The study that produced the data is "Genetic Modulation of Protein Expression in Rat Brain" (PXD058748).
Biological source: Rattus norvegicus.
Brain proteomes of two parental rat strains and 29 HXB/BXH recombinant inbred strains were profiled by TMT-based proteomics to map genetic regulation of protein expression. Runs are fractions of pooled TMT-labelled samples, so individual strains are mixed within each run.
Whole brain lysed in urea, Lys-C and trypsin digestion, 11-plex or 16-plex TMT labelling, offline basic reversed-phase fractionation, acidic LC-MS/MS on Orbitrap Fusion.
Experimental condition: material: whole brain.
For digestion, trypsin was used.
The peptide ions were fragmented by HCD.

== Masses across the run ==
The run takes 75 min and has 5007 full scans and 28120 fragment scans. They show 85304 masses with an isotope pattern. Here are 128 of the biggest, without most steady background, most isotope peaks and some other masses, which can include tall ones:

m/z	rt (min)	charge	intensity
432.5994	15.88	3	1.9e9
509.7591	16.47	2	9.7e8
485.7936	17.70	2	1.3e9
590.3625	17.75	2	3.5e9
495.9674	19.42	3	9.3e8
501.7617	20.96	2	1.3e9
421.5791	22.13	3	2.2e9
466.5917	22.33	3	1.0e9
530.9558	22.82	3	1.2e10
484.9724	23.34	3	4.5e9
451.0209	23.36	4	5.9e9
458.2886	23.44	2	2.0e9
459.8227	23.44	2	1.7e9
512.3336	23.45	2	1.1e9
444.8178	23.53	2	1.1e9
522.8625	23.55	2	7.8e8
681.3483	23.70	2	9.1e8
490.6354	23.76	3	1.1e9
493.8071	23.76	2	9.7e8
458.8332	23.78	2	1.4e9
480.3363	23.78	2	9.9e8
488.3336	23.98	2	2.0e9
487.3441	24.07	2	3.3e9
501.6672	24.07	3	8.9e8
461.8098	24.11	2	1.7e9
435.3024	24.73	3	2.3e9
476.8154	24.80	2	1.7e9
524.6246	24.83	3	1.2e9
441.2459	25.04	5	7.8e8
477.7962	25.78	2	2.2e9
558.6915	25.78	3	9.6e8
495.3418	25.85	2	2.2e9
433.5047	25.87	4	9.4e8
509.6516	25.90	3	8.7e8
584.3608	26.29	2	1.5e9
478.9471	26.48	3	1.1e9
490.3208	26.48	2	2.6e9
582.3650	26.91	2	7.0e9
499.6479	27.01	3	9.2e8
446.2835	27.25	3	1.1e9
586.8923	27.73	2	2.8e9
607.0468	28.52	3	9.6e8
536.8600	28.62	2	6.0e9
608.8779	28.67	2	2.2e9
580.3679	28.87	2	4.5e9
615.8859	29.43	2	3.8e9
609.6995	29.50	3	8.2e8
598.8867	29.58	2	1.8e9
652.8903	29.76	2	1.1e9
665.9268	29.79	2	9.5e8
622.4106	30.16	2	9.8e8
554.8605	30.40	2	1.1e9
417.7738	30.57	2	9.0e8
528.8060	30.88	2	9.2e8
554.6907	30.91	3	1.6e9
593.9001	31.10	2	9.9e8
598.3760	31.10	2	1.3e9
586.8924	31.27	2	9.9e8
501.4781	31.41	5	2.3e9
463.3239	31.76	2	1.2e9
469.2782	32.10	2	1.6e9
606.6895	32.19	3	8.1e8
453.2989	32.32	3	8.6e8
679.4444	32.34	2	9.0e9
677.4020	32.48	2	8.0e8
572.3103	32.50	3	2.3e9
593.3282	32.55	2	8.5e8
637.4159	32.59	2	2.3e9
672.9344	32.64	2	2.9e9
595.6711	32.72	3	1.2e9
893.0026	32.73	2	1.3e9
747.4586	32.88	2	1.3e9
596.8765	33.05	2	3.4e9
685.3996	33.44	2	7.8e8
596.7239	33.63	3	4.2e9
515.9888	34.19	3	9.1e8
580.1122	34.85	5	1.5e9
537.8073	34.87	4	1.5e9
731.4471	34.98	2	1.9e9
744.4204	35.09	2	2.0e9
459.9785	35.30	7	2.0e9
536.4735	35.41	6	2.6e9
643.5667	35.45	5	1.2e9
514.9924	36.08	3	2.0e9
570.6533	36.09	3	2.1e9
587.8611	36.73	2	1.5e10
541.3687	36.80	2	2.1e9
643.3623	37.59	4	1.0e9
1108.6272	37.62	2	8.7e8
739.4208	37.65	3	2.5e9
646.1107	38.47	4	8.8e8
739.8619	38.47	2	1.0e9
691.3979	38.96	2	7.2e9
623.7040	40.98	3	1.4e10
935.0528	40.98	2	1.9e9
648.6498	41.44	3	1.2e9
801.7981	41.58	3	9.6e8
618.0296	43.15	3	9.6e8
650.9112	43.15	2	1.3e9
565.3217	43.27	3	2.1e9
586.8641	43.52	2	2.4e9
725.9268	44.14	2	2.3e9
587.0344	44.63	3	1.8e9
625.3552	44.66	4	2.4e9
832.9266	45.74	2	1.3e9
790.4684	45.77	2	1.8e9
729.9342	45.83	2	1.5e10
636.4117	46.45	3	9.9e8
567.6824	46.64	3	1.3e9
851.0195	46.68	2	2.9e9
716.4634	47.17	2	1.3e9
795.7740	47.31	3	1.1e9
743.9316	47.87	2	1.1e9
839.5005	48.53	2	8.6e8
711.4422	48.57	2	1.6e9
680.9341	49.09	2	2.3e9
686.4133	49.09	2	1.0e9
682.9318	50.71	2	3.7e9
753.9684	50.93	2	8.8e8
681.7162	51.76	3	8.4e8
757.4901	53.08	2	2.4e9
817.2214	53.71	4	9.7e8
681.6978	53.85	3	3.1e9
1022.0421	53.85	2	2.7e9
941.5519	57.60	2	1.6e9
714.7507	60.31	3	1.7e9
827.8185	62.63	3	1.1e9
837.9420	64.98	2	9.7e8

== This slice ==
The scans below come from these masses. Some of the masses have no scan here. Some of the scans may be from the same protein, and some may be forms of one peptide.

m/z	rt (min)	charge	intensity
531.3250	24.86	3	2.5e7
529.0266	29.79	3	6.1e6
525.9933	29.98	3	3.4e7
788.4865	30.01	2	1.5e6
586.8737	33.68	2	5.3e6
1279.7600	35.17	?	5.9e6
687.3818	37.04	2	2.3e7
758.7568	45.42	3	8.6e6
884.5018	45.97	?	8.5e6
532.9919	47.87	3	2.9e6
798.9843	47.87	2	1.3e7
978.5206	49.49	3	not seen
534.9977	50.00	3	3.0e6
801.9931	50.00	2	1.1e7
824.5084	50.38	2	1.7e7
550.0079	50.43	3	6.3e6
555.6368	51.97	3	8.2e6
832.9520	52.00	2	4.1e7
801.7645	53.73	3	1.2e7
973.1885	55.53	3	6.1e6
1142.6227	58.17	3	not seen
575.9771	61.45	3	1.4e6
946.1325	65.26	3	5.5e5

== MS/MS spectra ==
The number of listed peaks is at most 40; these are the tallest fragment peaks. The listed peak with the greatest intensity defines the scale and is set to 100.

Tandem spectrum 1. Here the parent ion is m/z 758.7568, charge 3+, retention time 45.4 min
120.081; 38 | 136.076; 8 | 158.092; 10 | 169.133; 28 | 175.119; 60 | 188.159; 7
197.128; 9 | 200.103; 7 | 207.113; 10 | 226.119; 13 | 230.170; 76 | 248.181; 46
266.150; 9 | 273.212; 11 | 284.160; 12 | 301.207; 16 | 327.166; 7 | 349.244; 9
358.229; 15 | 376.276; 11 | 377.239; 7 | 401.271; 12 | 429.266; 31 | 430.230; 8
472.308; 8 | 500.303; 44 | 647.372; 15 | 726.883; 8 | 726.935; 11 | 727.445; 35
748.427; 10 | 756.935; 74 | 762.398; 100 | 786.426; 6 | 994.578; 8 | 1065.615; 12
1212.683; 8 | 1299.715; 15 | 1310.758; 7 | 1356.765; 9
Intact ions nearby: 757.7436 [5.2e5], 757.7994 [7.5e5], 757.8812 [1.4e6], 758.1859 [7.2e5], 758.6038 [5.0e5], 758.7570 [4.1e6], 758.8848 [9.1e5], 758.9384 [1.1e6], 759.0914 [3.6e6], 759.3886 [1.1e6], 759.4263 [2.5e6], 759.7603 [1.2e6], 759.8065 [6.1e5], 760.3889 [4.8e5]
Match: [+229.1629]-AGAAFDPVSFAQRPQTLLR
Certainty: fairly high, 90%
Alternative assignments: none
Ion assignments:
b6: 762.40
tag ion: 230.17
y13^2: 756.94
y1: 175.12
b4: 500.30
imm(F): 120.08
y6: 727.45
b3: 429.27
internal PV-CO: 169.13
b1: 301.21
y11-NH3: 1299.72
b5: 647.37
b2: 358.23
internal PQ: 226.12
a3: 401.27
y9-NH3: 1065.62
internal PVS: 284.16
a1: 273.21
y1-NH3: 158.09
y13-NH3^2: 748.43
internal PV: 197.13
internal PVS-H2O: 266.15
y8-NH3: 994.58
a4: 472.31
y10-NH3: 1212.68
internal AQ: 200.10
internal PQT: 327.17

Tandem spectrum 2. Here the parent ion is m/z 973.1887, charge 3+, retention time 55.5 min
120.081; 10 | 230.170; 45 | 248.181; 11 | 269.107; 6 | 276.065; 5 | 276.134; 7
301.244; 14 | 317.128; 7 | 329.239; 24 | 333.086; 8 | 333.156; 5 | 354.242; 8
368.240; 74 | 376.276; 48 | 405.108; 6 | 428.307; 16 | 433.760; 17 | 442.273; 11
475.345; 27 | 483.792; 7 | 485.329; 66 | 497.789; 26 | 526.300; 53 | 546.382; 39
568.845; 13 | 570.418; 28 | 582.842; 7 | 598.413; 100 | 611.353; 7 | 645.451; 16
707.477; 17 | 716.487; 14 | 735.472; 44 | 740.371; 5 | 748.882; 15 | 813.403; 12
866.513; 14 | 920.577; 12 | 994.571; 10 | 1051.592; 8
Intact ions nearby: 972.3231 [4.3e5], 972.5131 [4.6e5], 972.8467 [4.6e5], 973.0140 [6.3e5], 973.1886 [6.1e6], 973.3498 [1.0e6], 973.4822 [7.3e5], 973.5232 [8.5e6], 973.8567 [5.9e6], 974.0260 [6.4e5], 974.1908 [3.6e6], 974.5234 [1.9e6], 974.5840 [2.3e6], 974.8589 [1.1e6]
Match: [+229.1629]-VVGIHMQGIGC[+57.0215]DEMLQGFAVAVK[+229.1629]
Certainty: high, 99%
Alternative assignments: none
Ion assignments:
b4: 598.41
b5^2: 368.24
b3: 485.33
b8^2: 526.30
y1: 376.28
tag ion: 230.17
b5: 735.47
y3: 546.38
a4: 570.42
y2: 475.35
b7^2: 497.79
b1: 329.24
b6^2: 433.76
a5: 707.48
y4: 645.45
b2: 428.31
b12^2: 748.88
b6: 866.51
y5: 716.49
a1: 301.24
b13^2: 813.40
y7: 920.58
imm(F): 120.08
b7: 994.57
internal GC[+57.0215]D: 333.09
b8: 1051.59
internal GFA: 276.13
b9^2: 582.84
internal MQG: 317.13
b10^2: 611.35
internal C[+57.0215]DE: 405.11
internal HM: 269.11
b12-NH3^2: 740.37
internal QGF: 333.16
internal C[+57.0215]D: 276.07

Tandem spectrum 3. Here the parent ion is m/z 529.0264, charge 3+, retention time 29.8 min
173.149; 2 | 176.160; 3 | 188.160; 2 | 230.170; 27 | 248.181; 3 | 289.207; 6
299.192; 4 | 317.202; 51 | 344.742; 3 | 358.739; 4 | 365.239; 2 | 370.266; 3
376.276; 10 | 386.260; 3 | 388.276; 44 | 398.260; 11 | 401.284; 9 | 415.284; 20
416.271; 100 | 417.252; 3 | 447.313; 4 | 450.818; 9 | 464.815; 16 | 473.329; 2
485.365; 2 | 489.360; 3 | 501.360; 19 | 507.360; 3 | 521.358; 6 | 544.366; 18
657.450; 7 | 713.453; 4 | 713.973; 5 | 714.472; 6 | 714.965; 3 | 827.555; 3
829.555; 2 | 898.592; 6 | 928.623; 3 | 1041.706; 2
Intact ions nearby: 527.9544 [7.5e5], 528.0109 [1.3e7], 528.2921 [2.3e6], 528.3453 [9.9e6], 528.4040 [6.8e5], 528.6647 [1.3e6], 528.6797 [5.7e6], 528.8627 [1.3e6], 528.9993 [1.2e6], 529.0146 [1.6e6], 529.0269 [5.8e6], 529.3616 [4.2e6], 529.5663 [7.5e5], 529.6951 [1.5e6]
Match: [+229.1629]-EK[+229.1629]LVLPAK[+229.1629]
Certainty: high, 99%
Alternative assignments: none
Ion assignments:
tag ion: 230.17
b3^2: 415.28
y3: 544.37
b4^2: 464.82
y1: 376.28
y4: 657.45
b5^2: 521.36
b2^2: 358.74
y2: 447.31
b4: 928.62
b3: 829.56
b5: 1041.71

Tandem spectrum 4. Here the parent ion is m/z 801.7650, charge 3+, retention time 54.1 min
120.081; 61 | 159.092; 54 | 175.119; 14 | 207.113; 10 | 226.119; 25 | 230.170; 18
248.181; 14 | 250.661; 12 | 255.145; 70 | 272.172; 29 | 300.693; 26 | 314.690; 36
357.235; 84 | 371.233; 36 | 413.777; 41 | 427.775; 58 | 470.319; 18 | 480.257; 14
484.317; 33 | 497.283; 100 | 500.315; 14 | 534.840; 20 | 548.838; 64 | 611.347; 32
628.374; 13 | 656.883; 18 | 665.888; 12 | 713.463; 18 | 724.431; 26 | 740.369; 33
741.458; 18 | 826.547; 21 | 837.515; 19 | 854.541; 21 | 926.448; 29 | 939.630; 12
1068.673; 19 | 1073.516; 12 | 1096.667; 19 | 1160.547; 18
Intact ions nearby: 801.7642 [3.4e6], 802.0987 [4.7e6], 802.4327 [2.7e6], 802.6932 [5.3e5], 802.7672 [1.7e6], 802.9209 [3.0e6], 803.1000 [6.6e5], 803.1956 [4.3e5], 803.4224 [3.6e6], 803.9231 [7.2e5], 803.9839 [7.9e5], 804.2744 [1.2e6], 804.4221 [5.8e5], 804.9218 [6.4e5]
Match: [+229.1629]-RNQLLLEFSFWNEPQPR
Certainty: high, 99%
Alternative assignments: none
Ion assignments:
y4: 497.28
y2-NH3: 255.15
b7^2: 548.84
imm(F): 120.08
b5^2: 427.78
imm(W): 159.09
b3^2: 314.69
b4^2: 371.23
b6^2: 484.32
y6: 740.37
b3-NH3: 611.35
y2: 272.17
y7: 926.45
b4-NH3: 724.43
internal PQ: 226.12
b5: 854.54
a5: 826.55
b5-NH3: 837.52
b7: 1096.67
a7: 1068.67
y9: 1160.55
b4: 741.46
a4: 713.46
tag ion: 230.17
b9-H2O^2: 656.88
y1: 175.12
y4-NH3: 480.26
b2: 500.32
b3: 628.37
y8: 1073.52
b9^2: 665.89
b2^2: 250.66

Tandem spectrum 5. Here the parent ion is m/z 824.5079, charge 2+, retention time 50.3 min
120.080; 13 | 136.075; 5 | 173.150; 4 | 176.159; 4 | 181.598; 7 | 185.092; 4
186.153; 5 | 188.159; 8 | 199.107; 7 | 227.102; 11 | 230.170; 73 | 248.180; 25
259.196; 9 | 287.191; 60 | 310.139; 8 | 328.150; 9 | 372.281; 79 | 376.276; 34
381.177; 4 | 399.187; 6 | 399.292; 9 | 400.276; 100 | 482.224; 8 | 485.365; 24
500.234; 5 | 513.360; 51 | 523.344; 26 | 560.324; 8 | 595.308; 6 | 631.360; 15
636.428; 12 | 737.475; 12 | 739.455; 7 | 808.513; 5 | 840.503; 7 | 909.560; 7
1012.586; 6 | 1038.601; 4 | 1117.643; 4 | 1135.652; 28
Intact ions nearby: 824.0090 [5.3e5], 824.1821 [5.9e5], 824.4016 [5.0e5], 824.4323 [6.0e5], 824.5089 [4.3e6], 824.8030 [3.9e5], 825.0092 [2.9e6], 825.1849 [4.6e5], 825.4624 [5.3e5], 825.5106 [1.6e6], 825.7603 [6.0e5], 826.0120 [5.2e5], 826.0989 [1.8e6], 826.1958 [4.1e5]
Match: [+229.1629]-GIIPETATLFK[+229.1629]
Certainty: high, 99%
Alternative assignments: none
Ion assignments:
b2: 400.28
a2: 372.28
tag ion: 230.17
b1: 287.19
b3: 513.36
y1: 376.28
y8: 1135.65
y2: 523.34
a3: 485.37
imm(F): 120.08
y4: 737.48
y3: 636.43
internal PE: 227.10
internal PET: 328.15
a1: 259.20
internal PET-H2O: 310.14
y6: 909.56
b5: 739.46
b6: 840.50
internal PE-CO: 199.11
b8: 1012.59
internal PETA: 399.19
internal PETAT: 500.23
y5: 808.51
y7: 1038.60
y8-H2O: 1117.64

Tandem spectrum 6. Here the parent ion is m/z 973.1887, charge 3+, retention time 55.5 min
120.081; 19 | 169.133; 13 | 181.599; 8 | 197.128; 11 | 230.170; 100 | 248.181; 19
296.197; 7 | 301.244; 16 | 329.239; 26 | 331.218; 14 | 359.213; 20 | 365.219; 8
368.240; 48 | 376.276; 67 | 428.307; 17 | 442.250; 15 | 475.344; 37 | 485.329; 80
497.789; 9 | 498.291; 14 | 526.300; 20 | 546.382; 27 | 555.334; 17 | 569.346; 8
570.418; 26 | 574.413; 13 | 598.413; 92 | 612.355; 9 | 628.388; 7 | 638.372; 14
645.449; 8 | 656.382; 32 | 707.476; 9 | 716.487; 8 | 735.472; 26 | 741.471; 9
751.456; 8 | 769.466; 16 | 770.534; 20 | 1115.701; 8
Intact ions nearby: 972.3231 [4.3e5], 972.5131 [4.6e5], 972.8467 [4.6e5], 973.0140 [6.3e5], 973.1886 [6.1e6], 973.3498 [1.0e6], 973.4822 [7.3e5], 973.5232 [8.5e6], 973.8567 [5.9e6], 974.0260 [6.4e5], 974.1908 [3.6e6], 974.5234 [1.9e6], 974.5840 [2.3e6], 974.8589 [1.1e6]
The same precursor as scan 2 and at about the same time. Shared peaks include that scan's b5^2, b7^2, b8^2, y1, y2, y3, y4 and y5.
Match: [+229.1629]-VVGIHMQGIGC[+57.0215]DEMLQGFAVAVK[+229.1629]
Certainty: high, 99%
Alternative assignments: none
Ion assignments:
tag ion: 230.17
b4: 598.41
b3: 485.33
y1: 376.28
b5^2: 368.24
y2: 475.34
y3: 546.38
a4: 570.42
b1: 329.24
b5: 735.47
b8^2: 526.30
imm(F): 120.08
b2: 428.31
a1: 301.24
y10-NH3^2: 638.37
a5: 707.48
b7^2: 497.79
y4: 645.45
y5: 716.49

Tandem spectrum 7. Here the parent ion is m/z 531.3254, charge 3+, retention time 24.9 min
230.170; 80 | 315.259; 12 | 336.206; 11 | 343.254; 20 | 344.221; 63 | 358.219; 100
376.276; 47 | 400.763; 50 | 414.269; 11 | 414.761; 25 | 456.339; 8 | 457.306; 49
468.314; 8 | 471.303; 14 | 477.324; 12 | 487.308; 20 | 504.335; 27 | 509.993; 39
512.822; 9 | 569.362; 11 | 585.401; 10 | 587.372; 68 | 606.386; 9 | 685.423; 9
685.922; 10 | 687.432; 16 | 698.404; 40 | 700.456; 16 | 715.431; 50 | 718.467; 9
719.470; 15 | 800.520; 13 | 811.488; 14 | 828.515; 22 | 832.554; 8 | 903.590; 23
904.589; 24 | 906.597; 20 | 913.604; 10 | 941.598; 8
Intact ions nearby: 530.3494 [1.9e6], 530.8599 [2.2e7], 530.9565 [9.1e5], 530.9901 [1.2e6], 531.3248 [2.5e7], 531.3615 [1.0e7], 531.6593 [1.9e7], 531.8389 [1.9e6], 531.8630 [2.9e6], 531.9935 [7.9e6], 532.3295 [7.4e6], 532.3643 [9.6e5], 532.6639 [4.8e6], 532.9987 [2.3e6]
Match: [+229.1629]-RVTEIIM[+15.9949]QK[+229.1629]
Certainty: high, 99%
Alternative assignments: none
Ion assignments:
b4^2: 358.22
tag ion: 230.17
y3-CH4SO: 587.37
b4: 715.43
y1: 376.28
b4-NH3: 698.40
precursor-CH4SO^3: 509.99
y2: 504.34
b5^2: 414.76
b5: 828.52
y2-NH3: 487.31
a4: 687.43
y4-CH4SO: 700.46
b5-NH3: 811.49
b6^2: 471.30
a5: 800.52
b3-NH3: 569.36
a6: 913.60
b2-NH3: 468.31
b6: 941.60

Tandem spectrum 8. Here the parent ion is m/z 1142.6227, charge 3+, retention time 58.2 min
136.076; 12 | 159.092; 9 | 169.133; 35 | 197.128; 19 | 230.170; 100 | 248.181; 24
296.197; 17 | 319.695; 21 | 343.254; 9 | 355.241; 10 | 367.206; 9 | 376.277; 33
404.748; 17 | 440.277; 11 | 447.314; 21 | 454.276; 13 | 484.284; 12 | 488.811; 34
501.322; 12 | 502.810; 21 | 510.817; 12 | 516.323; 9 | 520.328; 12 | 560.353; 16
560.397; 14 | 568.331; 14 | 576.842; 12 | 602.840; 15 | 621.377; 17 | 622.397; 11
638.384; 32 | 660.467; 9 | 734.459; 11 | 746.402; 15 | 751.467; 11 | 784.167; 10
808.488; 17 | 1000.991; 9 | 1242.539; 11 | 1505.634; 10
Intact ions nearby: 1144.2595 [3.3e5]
Match: [+229.1629]-LTGHLGPVMC[+57.0215]LTVDQISNGQDLIITGSK[+229.1629]
Certainty: fairly high, 90%
Alternative assignments: none
Ion assignments:
tag ion: 230.17
y1: 376.28
b4: 638.38
b8^2: 502.81
b4^2: 319.70
b6: 808.49
b6^2: 404.75
y4: 621.38
b12-H2O^2: 746.40
b9^2: 568.33
y3: 520.33
b3: 501.32
b5: 751.47
y5: 734.46
b1: 343.25

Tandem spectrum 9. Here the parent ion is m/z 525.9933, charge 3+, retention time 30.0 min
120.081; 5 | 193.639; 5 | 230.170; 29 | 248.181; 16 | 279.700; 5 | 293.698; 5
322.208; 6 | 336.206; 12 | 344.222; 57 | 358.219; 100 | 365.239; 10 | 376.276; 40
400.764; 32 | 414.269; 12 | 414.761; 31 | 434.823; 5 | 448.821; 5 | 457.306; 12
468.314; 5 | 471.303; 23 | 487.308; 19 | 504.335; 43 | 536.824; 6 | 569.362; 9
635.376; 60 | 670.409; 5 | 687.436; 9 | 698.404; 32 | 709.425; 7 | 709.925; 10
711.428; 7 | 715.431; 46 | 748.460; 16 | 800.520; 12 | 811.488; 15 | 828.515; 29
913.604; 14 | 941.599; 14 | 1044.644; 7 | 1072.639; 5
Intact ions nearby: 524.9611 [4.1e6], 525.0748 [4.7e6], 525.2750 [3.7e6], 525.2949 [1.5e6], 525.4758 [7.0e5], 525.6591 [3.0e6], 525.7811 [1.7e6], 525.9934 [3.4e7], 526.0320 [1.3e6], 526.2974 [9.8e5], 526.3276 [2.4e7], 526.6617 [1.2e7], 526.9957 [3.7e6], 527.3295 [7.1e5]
Compared with scan 7, this peptide measures about 16.00 Da lighter. Shared peaks include that scan's b4, b4^2, b5, b5^2, b6, b6^2, y1 and y2.
Match: [+229.1629]-RVTEIIMQK[+229.1629]
Certainty: high, 99%
Alternative assignments: none
Ion assignments:
b4^2: 358.22
y3: 635.38
b4: 715.43
y2: 504.34
y1: 376.28
b4-NH3: 698.40
b5^2: 414.76
tag ion: 230.17
b5: 828.52
b6^2: 471.30
y2-NH3: 487.31
y4: 748.46
b5-NH3: 811.49
b6: 941.60
a6: 913.60
a5: 800.52
a4: 687.44
b3-NH3: 569.36
a7: 1044.64
b7^2: 536.82
b7: 1072.64
b1^2: 193.64
b2-NH3: 468.31
b3^2: 293.70

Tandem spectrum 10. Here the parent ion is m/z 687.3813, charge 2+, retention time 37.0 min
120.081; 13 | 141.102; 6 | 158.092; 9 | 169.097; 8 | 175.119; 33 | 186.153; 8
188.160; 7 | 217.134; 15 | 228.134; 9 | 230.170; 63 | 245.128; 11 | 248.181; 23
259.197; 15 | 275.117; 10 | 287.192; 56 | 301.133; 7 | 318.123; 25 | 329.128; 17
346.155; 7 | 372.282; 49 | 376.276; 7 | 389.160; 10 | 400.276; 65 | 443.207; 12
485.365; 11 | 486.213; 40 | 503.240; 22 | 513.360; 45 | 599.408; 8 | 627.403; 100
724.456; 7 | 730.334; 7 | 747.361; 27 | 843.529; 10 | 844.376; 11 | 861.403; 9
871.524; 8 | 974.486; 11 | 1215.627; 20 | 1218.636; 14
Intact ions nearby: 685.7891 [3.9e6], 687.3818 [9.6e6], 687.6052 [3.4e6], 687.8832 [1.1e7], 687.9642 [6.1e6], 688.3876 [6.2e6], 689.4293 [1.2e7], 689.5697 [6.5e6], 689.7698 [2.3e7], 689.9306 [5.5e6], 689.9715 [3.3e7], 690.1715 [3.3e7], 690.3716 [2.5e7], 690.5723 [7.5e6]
Match: [+229.1629]-GIINPFPAC[+57.0215]R
Certainty: high, 99%
Alternative assignments: none
Ion assignments:
b4: 627.40
b2: 400.28
tag ion: 230.17
b1: 287.19
a2: 372.28
b3: 513.36
y4-NH3: 486.21
y1: 175.12
y6: 747.36
y2-NH3: 318.12
y4: 503.24
internal PAC[+57.0215]: 329.13
a1: 259.20
internal PF-CO: 217.13
imm(F): 120.08
a3: 485.37
internal PF: 245.13
y8: 974.49
y7-NH3: 844.38
y3-NH3: 389.16
a6: 843.53
y1-NH3: 158.09
y7: 861.40
internal IN: 228.13
a4: 599.41
b6: 871.52
internal PA: 169.10
b5: 724.46
y6-NH3: 730.33
internal PA-CO: 141.10

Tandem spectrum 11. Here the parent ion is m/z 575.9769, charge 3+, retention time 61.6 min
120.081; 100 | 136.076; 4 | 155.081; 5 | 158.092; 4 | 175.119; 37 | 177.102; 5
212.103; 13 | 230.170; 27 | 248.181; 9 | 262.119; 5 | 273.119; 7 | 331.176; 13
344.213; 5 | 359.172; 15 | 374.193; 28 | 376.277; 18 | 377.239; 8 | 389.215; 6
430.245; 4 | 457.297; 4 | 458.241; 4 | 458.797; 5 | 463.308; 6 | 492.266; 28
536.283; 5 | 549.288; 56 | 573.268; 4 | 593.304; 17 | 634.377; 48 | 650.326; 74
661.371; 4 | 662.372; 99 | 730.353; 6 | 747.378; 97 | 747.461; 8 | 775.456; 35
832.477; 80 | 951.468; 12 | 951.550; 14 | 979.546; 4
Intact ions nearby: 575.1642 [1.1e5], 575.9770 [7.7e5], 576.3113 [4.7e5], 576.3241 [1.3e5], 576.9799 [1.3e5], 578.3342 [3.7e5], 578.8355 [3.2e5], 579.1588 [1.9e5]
Match: [+229.1629]-FDGLLGFPGGFVDR
Certainty: high, 99%
Alternative assignments: none
Ion assignments:
imm(F): 120.08
b4: 662.37
y7: 747.38
b6: 832.48
y6: 650.33
b3: 549.29
a4: 634.38
y1: 175.12
b5: 775.46
y7^2: 374.19
b2: 492.27
tag ion: 230.17
y5: 593.30
internal GFPG: 359.17
a7: 951.55
internal PGG: 212.10
y9: 951.47
b1: 377.24
a5: 747.46
y2-NH3: 273.12
y3: 389.22
y7-NH3: 730.35
internal GGF: 262.12
internal PG: 155.08
y4: 536.28
internal PGGFV: 458.24
b7: 979.55
y1-NH3: 158.09
internal PGGFVD: 573.27

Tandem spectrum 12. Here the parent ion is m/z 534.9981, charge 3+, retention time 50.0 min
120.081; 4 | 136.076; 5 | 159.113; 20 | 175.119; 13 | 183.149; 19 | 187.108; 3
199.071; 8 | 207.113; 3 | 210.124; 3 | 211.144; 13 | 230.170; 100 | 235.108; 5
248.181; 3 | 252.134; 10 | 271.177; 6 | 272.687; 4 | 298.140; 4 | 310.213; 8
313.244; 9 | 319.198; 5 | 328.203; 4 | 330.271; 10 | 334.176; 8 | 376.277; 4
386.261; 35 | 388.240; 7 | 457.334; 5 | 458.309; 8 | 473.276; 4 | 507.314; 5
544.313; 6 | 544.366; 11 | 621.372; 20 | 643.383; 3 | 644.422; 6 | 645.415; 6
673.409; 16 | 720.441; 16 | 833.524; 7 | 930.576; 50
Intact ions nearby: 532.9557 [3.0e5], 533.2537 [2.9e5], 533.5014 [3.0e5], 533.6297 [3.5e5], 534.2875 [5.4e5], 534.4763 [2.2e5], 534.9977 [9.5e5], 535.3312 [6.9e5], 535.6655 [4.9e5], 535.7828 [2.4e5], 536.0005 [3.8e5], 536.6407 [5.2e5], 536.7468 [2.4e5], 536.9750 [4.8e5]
Match: [+42.0106]-SSVK[+229.1629]PLVYAVIR
Certainty: high, 99%
Alternative assignments: none
Ion assignments:
tag ion: 230.17
y8: 930.58
y5: 621.37
b4: 673.41
y6: 720.44
y1: 175.12
internal SVK[+229.1629]: 544.37
internal VYA: 334.18
internal PLV: 310.21
y4: 458.31
b2-H2O: 199.07
y7: 833.52
internal PLVYA: 544.31
y9^2: 644.42
y2-NH3: 271.18
a4: 645.42
imm(Y): 136.08
b4-H2O^2: 328.20
b3-H2O: 298.14
internal PLVY: 473.28
internal PLVYAV: 643.38

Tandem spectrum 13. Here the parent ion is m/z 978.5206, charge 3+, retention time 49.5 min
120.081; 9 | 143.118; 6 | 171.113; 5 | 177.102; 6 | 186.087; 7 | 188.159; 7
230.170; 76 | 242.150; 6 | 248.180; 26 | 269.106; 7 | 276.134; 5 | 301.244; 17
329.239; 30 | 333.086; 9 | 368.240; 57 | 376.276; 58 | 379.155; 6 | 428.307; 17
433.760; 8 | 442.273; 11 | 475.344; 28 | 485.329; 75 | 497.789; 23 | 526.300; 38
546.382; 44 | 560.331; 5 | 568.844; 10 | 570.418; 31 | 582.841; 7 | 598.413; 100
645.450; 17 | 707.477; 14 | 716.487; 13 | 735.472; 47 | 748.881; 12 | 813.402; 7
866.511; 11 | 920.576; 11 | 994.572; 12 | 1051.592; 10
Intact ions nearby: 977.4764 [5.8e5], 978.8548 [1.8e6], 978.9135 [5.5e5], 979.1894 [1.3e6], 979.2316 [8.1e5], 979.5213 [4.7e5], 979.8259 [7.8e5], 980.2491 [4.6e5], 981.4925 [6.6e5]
Against scan 2, this peptide measures about 16.00 Da heavier. Shared peaks include that scan's b12^2, b13^2, y1, y2, y3, y4, y5 and y7.
Match: [+229.1629]-VVGIHMQGIGC[+57.0215]DEM[+15.9949]LQGFAVAVK[+229.1629]
Certainty: high, 99%
Alternative assignments: none
Ion assignments:
b4: 598.41
tag ion: 230.17
b3: 485.33
y1: 376.28
b5^2: 368.24
b5: 735.47
y3: 546.38
b8^2: 526.30
a4: 570.42
b1: 329.24
y2: 475.34
b7^2: 497.79
b2: 428.31
y4: 645.45
a1: 301.24
a5: 707.48
y5: 716.49
b12^2: 748.88
b7: 994.57
y7: 920.58
b6: 866.51
b8: 1051.59
internal GC[+57.0215]D: 333.09
imm(F): 120.08
b6^2: 433.76
b13^2: 813.40
internal QG: 186.09
internal HM: 269.11
b9^2: 582.84
internal LQ: 242.15
internal GI-CO: 143.12
internal GFA: 276.13
internal GI: 171.11

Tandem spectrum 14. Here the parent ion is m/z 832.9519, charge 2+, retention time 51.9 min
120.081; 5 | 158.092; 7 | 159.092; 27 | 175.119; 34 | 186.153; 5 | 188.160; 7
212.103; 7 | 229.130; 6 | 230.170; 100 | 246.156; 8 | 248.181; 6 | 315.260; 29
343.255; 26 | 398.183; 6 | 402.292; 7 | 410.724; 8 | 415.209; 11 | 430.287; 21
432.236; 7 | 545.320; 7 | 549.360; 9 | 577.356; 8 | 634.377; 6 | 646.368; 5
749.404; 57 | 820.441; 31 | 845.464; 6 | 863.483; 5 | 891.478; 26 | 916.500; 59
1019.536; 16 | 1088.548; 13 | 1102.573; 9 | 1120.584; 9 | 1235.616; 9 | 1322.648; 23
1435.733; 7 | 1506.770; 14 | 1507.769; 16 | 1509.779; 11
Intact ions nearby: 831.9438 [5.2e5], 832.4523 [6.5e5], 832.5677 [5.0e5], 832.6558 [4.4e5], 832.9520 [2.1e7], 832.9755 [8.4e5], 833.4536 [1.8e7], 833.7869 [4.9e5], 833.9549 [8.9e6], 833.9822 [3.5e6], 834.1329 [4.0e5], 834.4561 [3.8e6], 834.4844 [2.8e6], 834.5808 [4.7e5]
Match: [+229.1629]-LSFGDAAQTLWAR
Certainty: high, 99%
Alternative assignments: none
Ion assignments:
tag ion: 230.17
y8: 916.50
b5: 749.40
y1: 175.12
b6: 820.44
a1: 315.26
imm(W): 159.09
b7: 891.48
b1: 343.26
y12: 1322.65
b2: 430.29
b8: 1019.54
y10: 1088.55
y3-NH3: 415.21
b9: 1120.58
b9-H2O: 1102.57
y11: 1235.62
a3: 549.36
b3: 577.36
y2: 246.16
y3: 432.24
a2: 402.29
y1-NH3: 158.09
y4: 545.32
y7: 845.46
y2-NH3: 229.13
b4: 634.38
y5: 646.37
imm(F): 120.08
a7: 863.48

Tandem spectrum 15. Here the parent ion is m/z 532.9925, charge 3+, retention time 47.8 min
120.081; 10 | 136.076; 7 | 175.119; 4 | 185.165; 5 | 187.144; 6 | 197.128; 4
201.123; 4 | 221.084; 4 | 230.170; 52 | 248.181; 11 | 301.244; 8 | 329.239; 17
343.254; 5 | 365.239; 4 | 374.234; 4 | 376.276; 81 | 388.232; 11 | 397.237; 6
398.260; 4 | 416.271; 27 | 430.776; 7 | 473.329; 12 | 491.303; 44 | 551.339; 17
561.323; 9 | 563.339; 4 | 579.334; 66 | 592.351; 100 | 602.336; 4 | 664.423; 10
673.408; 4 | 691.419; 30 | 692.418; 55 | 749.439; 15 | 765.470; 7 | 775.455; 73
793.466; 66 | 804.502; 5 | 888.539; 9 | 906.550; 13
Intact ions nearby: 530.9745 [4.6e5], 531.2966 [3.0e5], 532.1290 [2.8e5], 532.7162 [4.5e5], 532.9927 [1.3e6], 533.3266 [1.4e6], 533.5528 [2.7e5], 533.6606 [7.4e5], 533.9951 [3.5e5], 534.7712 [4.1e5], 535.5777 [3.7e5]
Match: [+229.1629]-VSYLTLVTDK[+229.1629]
Certainty: high, 99%
Alternative assignments: none
Ion assignments:
y3: 592.35
y1: 376.28
b5-H2O: 775.46
b3: 579.33
b5: 793.47
b4: 692.42
tag ion: 230.17
y2: 491.30
y4: 691.42
b2: 416.27
a3: 551.34
b1: 329.24
b6: 906.55
a4: 664.42
b6-H2O: 888.54
b3-H2O: 561.32
a1: 301.24
imm(Y): 136.08
a5: 765.47
y5: 804.50
b2-H2O: 398.26
y4-H2O: 673.41
internal VT: 201.12

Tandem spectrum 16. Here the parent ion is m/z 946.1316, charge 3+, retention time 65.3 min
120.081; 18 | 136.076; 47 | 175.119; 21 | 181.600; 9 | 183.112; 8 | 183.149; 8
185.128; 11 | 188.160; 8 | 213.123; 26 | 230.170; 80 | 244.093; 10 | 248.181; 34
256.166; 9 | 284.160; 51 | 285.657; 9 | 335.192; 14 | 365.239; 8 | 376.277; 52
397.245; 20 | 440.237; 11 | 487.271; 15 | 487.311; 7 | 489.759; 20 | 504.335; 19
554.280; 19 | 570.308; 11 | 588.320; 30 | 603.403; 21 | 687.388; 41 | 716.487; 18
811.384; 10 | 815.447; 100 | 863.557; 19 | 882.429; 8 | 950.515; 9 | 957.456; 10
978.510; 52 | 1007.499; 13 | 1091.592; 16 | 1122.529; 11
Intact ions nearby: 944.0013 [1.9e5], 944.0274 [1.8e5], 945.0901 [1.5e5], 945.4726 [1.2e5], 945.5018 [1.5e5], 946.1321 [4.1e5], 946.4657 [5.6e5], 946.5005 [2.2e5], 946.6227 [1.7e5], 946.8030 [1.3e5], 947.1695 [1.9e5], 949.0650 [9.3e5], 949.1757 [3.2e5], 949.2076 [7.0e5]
Match: [+229.1629]-EQTVQYILTMVDDM[+15.9949]LQENHQR
Certainty: medium, 70%
Alternative assignments: [+229.1629]-EQTVQYILTM[+15.9949]VDDMLQENHQR, very low, 25%
These differ only in where the modification sits.
Ion assignments (first sequence):
b5: 815.45
tag ion: 230.17
b6: 978.51
imm(Y): 136.08
b4: 687.39
b3: 588.32
y1: 175.12
y4: 554.28
b7: 1091.59
b2: 487.27
y8-CH4SO: 1007.50
b3-H2O: 570.31
y3: 440.24
y9-CH4SO: 1122.53
internal EN: 244.09
y6: 811.38
a6: 950.52

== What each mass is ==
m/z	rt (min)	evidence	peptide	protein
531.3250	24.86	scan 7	[+229.1629]-RVTEIIM[+15.9949]QK[+229.1629]	Kif21a
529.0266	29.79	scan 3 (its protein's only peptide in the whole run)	[+229.1629]-EK[+229.1629]LVLPAK[+229.1629]	Ncam2 (rests on one peptide)
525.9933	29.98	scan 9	[+229.1629]-RVTEIIMQK[+229.1629]	Kif21a
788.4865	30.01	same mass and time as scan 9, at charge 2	[+229.1629]-RVTEIIMQK[+229.1629]	Kif21a
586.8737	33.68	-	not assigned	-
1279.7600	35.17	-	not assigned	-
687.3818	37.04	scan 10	[+229.1629]-GIINPFPAC[+57.0215]R	Kif21a
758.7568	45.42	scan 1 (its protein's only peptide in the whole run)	[+229.1629]-AGAAFDPVSFAQRPQTLLR	Syngr3 (rests on one peptide)
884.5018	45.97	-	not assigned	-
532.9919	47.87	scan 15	[+229.1629]-VSYLTLVTDK[+229.1629]	Atg5
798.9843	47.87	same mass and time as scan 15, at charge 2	[+229.1629]-VSYLTLVTDK[+229.1629]	Atg5
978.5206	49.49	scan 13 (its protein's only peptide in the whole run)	[+229.1629]-VVGIHMQGIGC[+57.0215]DEM[+15.9949]LQGFAVAVK[+229.1629]	Gsr (rests on one peptide)
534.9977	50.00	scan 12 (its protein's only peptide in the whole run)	[+42.0106]-SSVK[+229.1629]PLVYAVIR	Sgtb (rests on one peptide)
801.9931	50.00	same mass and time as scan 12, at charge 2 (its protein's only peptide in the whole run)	[+42.0106]-SSVK[+229.1629]PLVYAVIR	Sgtb (rests on one peptide)
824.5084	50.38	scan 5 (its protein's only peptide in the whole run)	[+229.1629]-GIIPETATLFK[+229.1629]	Pik3c3 (rests on one peptide)
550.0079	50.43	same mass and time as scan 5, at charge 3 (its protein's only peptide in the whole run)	[+229.1629]-GIIPETATLFK[+229.1629]	Pik3c3 (rests on one peptide)
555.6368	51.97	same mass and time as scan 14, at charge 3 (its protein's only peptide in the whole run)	[+229.1629]-LSFGDAAQTLWAR	Dip2b (rests on one peptide)
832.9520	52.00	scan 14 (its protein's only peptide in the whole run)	[+229.1629]-LSFGDAAQTLWAR	Dip2b (rests on one peptide)
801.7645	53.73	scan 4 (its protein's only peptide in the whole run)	[+229.1629]-RNQLLLEFSFWNEPQPR	Nipsnap1 (rests on one peptide)
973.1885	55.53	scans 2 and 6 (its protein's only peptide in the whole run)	[+229.1629]-VVGIHMQGIGC[+57.0215]DEMLQGFAVAVK[+229.1629]	Gsr (rests on one peptide)
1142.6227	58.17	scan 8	[+229.1629]-LTGHLGPVMC[+57.0215]LTVDQISNGQDLIITGSK[+229.1629]	Kif21a
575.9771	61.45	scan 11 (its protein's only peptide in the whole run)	[+229.1629]-FDGLLGFPGGFVDR	Nudt16l1 (rests on one peptide)
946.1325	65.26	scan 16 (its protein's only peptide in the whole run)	[+229.1629]-EQTVQYILTMVDDM[+15.9949]LQENHQR (site uncertain)	Atp6v1h (rests on one peptide)

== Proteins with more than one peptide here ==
- Scans 7, 8, 9 and 10: 3 peptides of Kinesin-like protein KIF21A (Kif21a, D3ZCG2). These scans cover residues 931-939, 1319-1328 and 1486-1513 of its 1672 residues.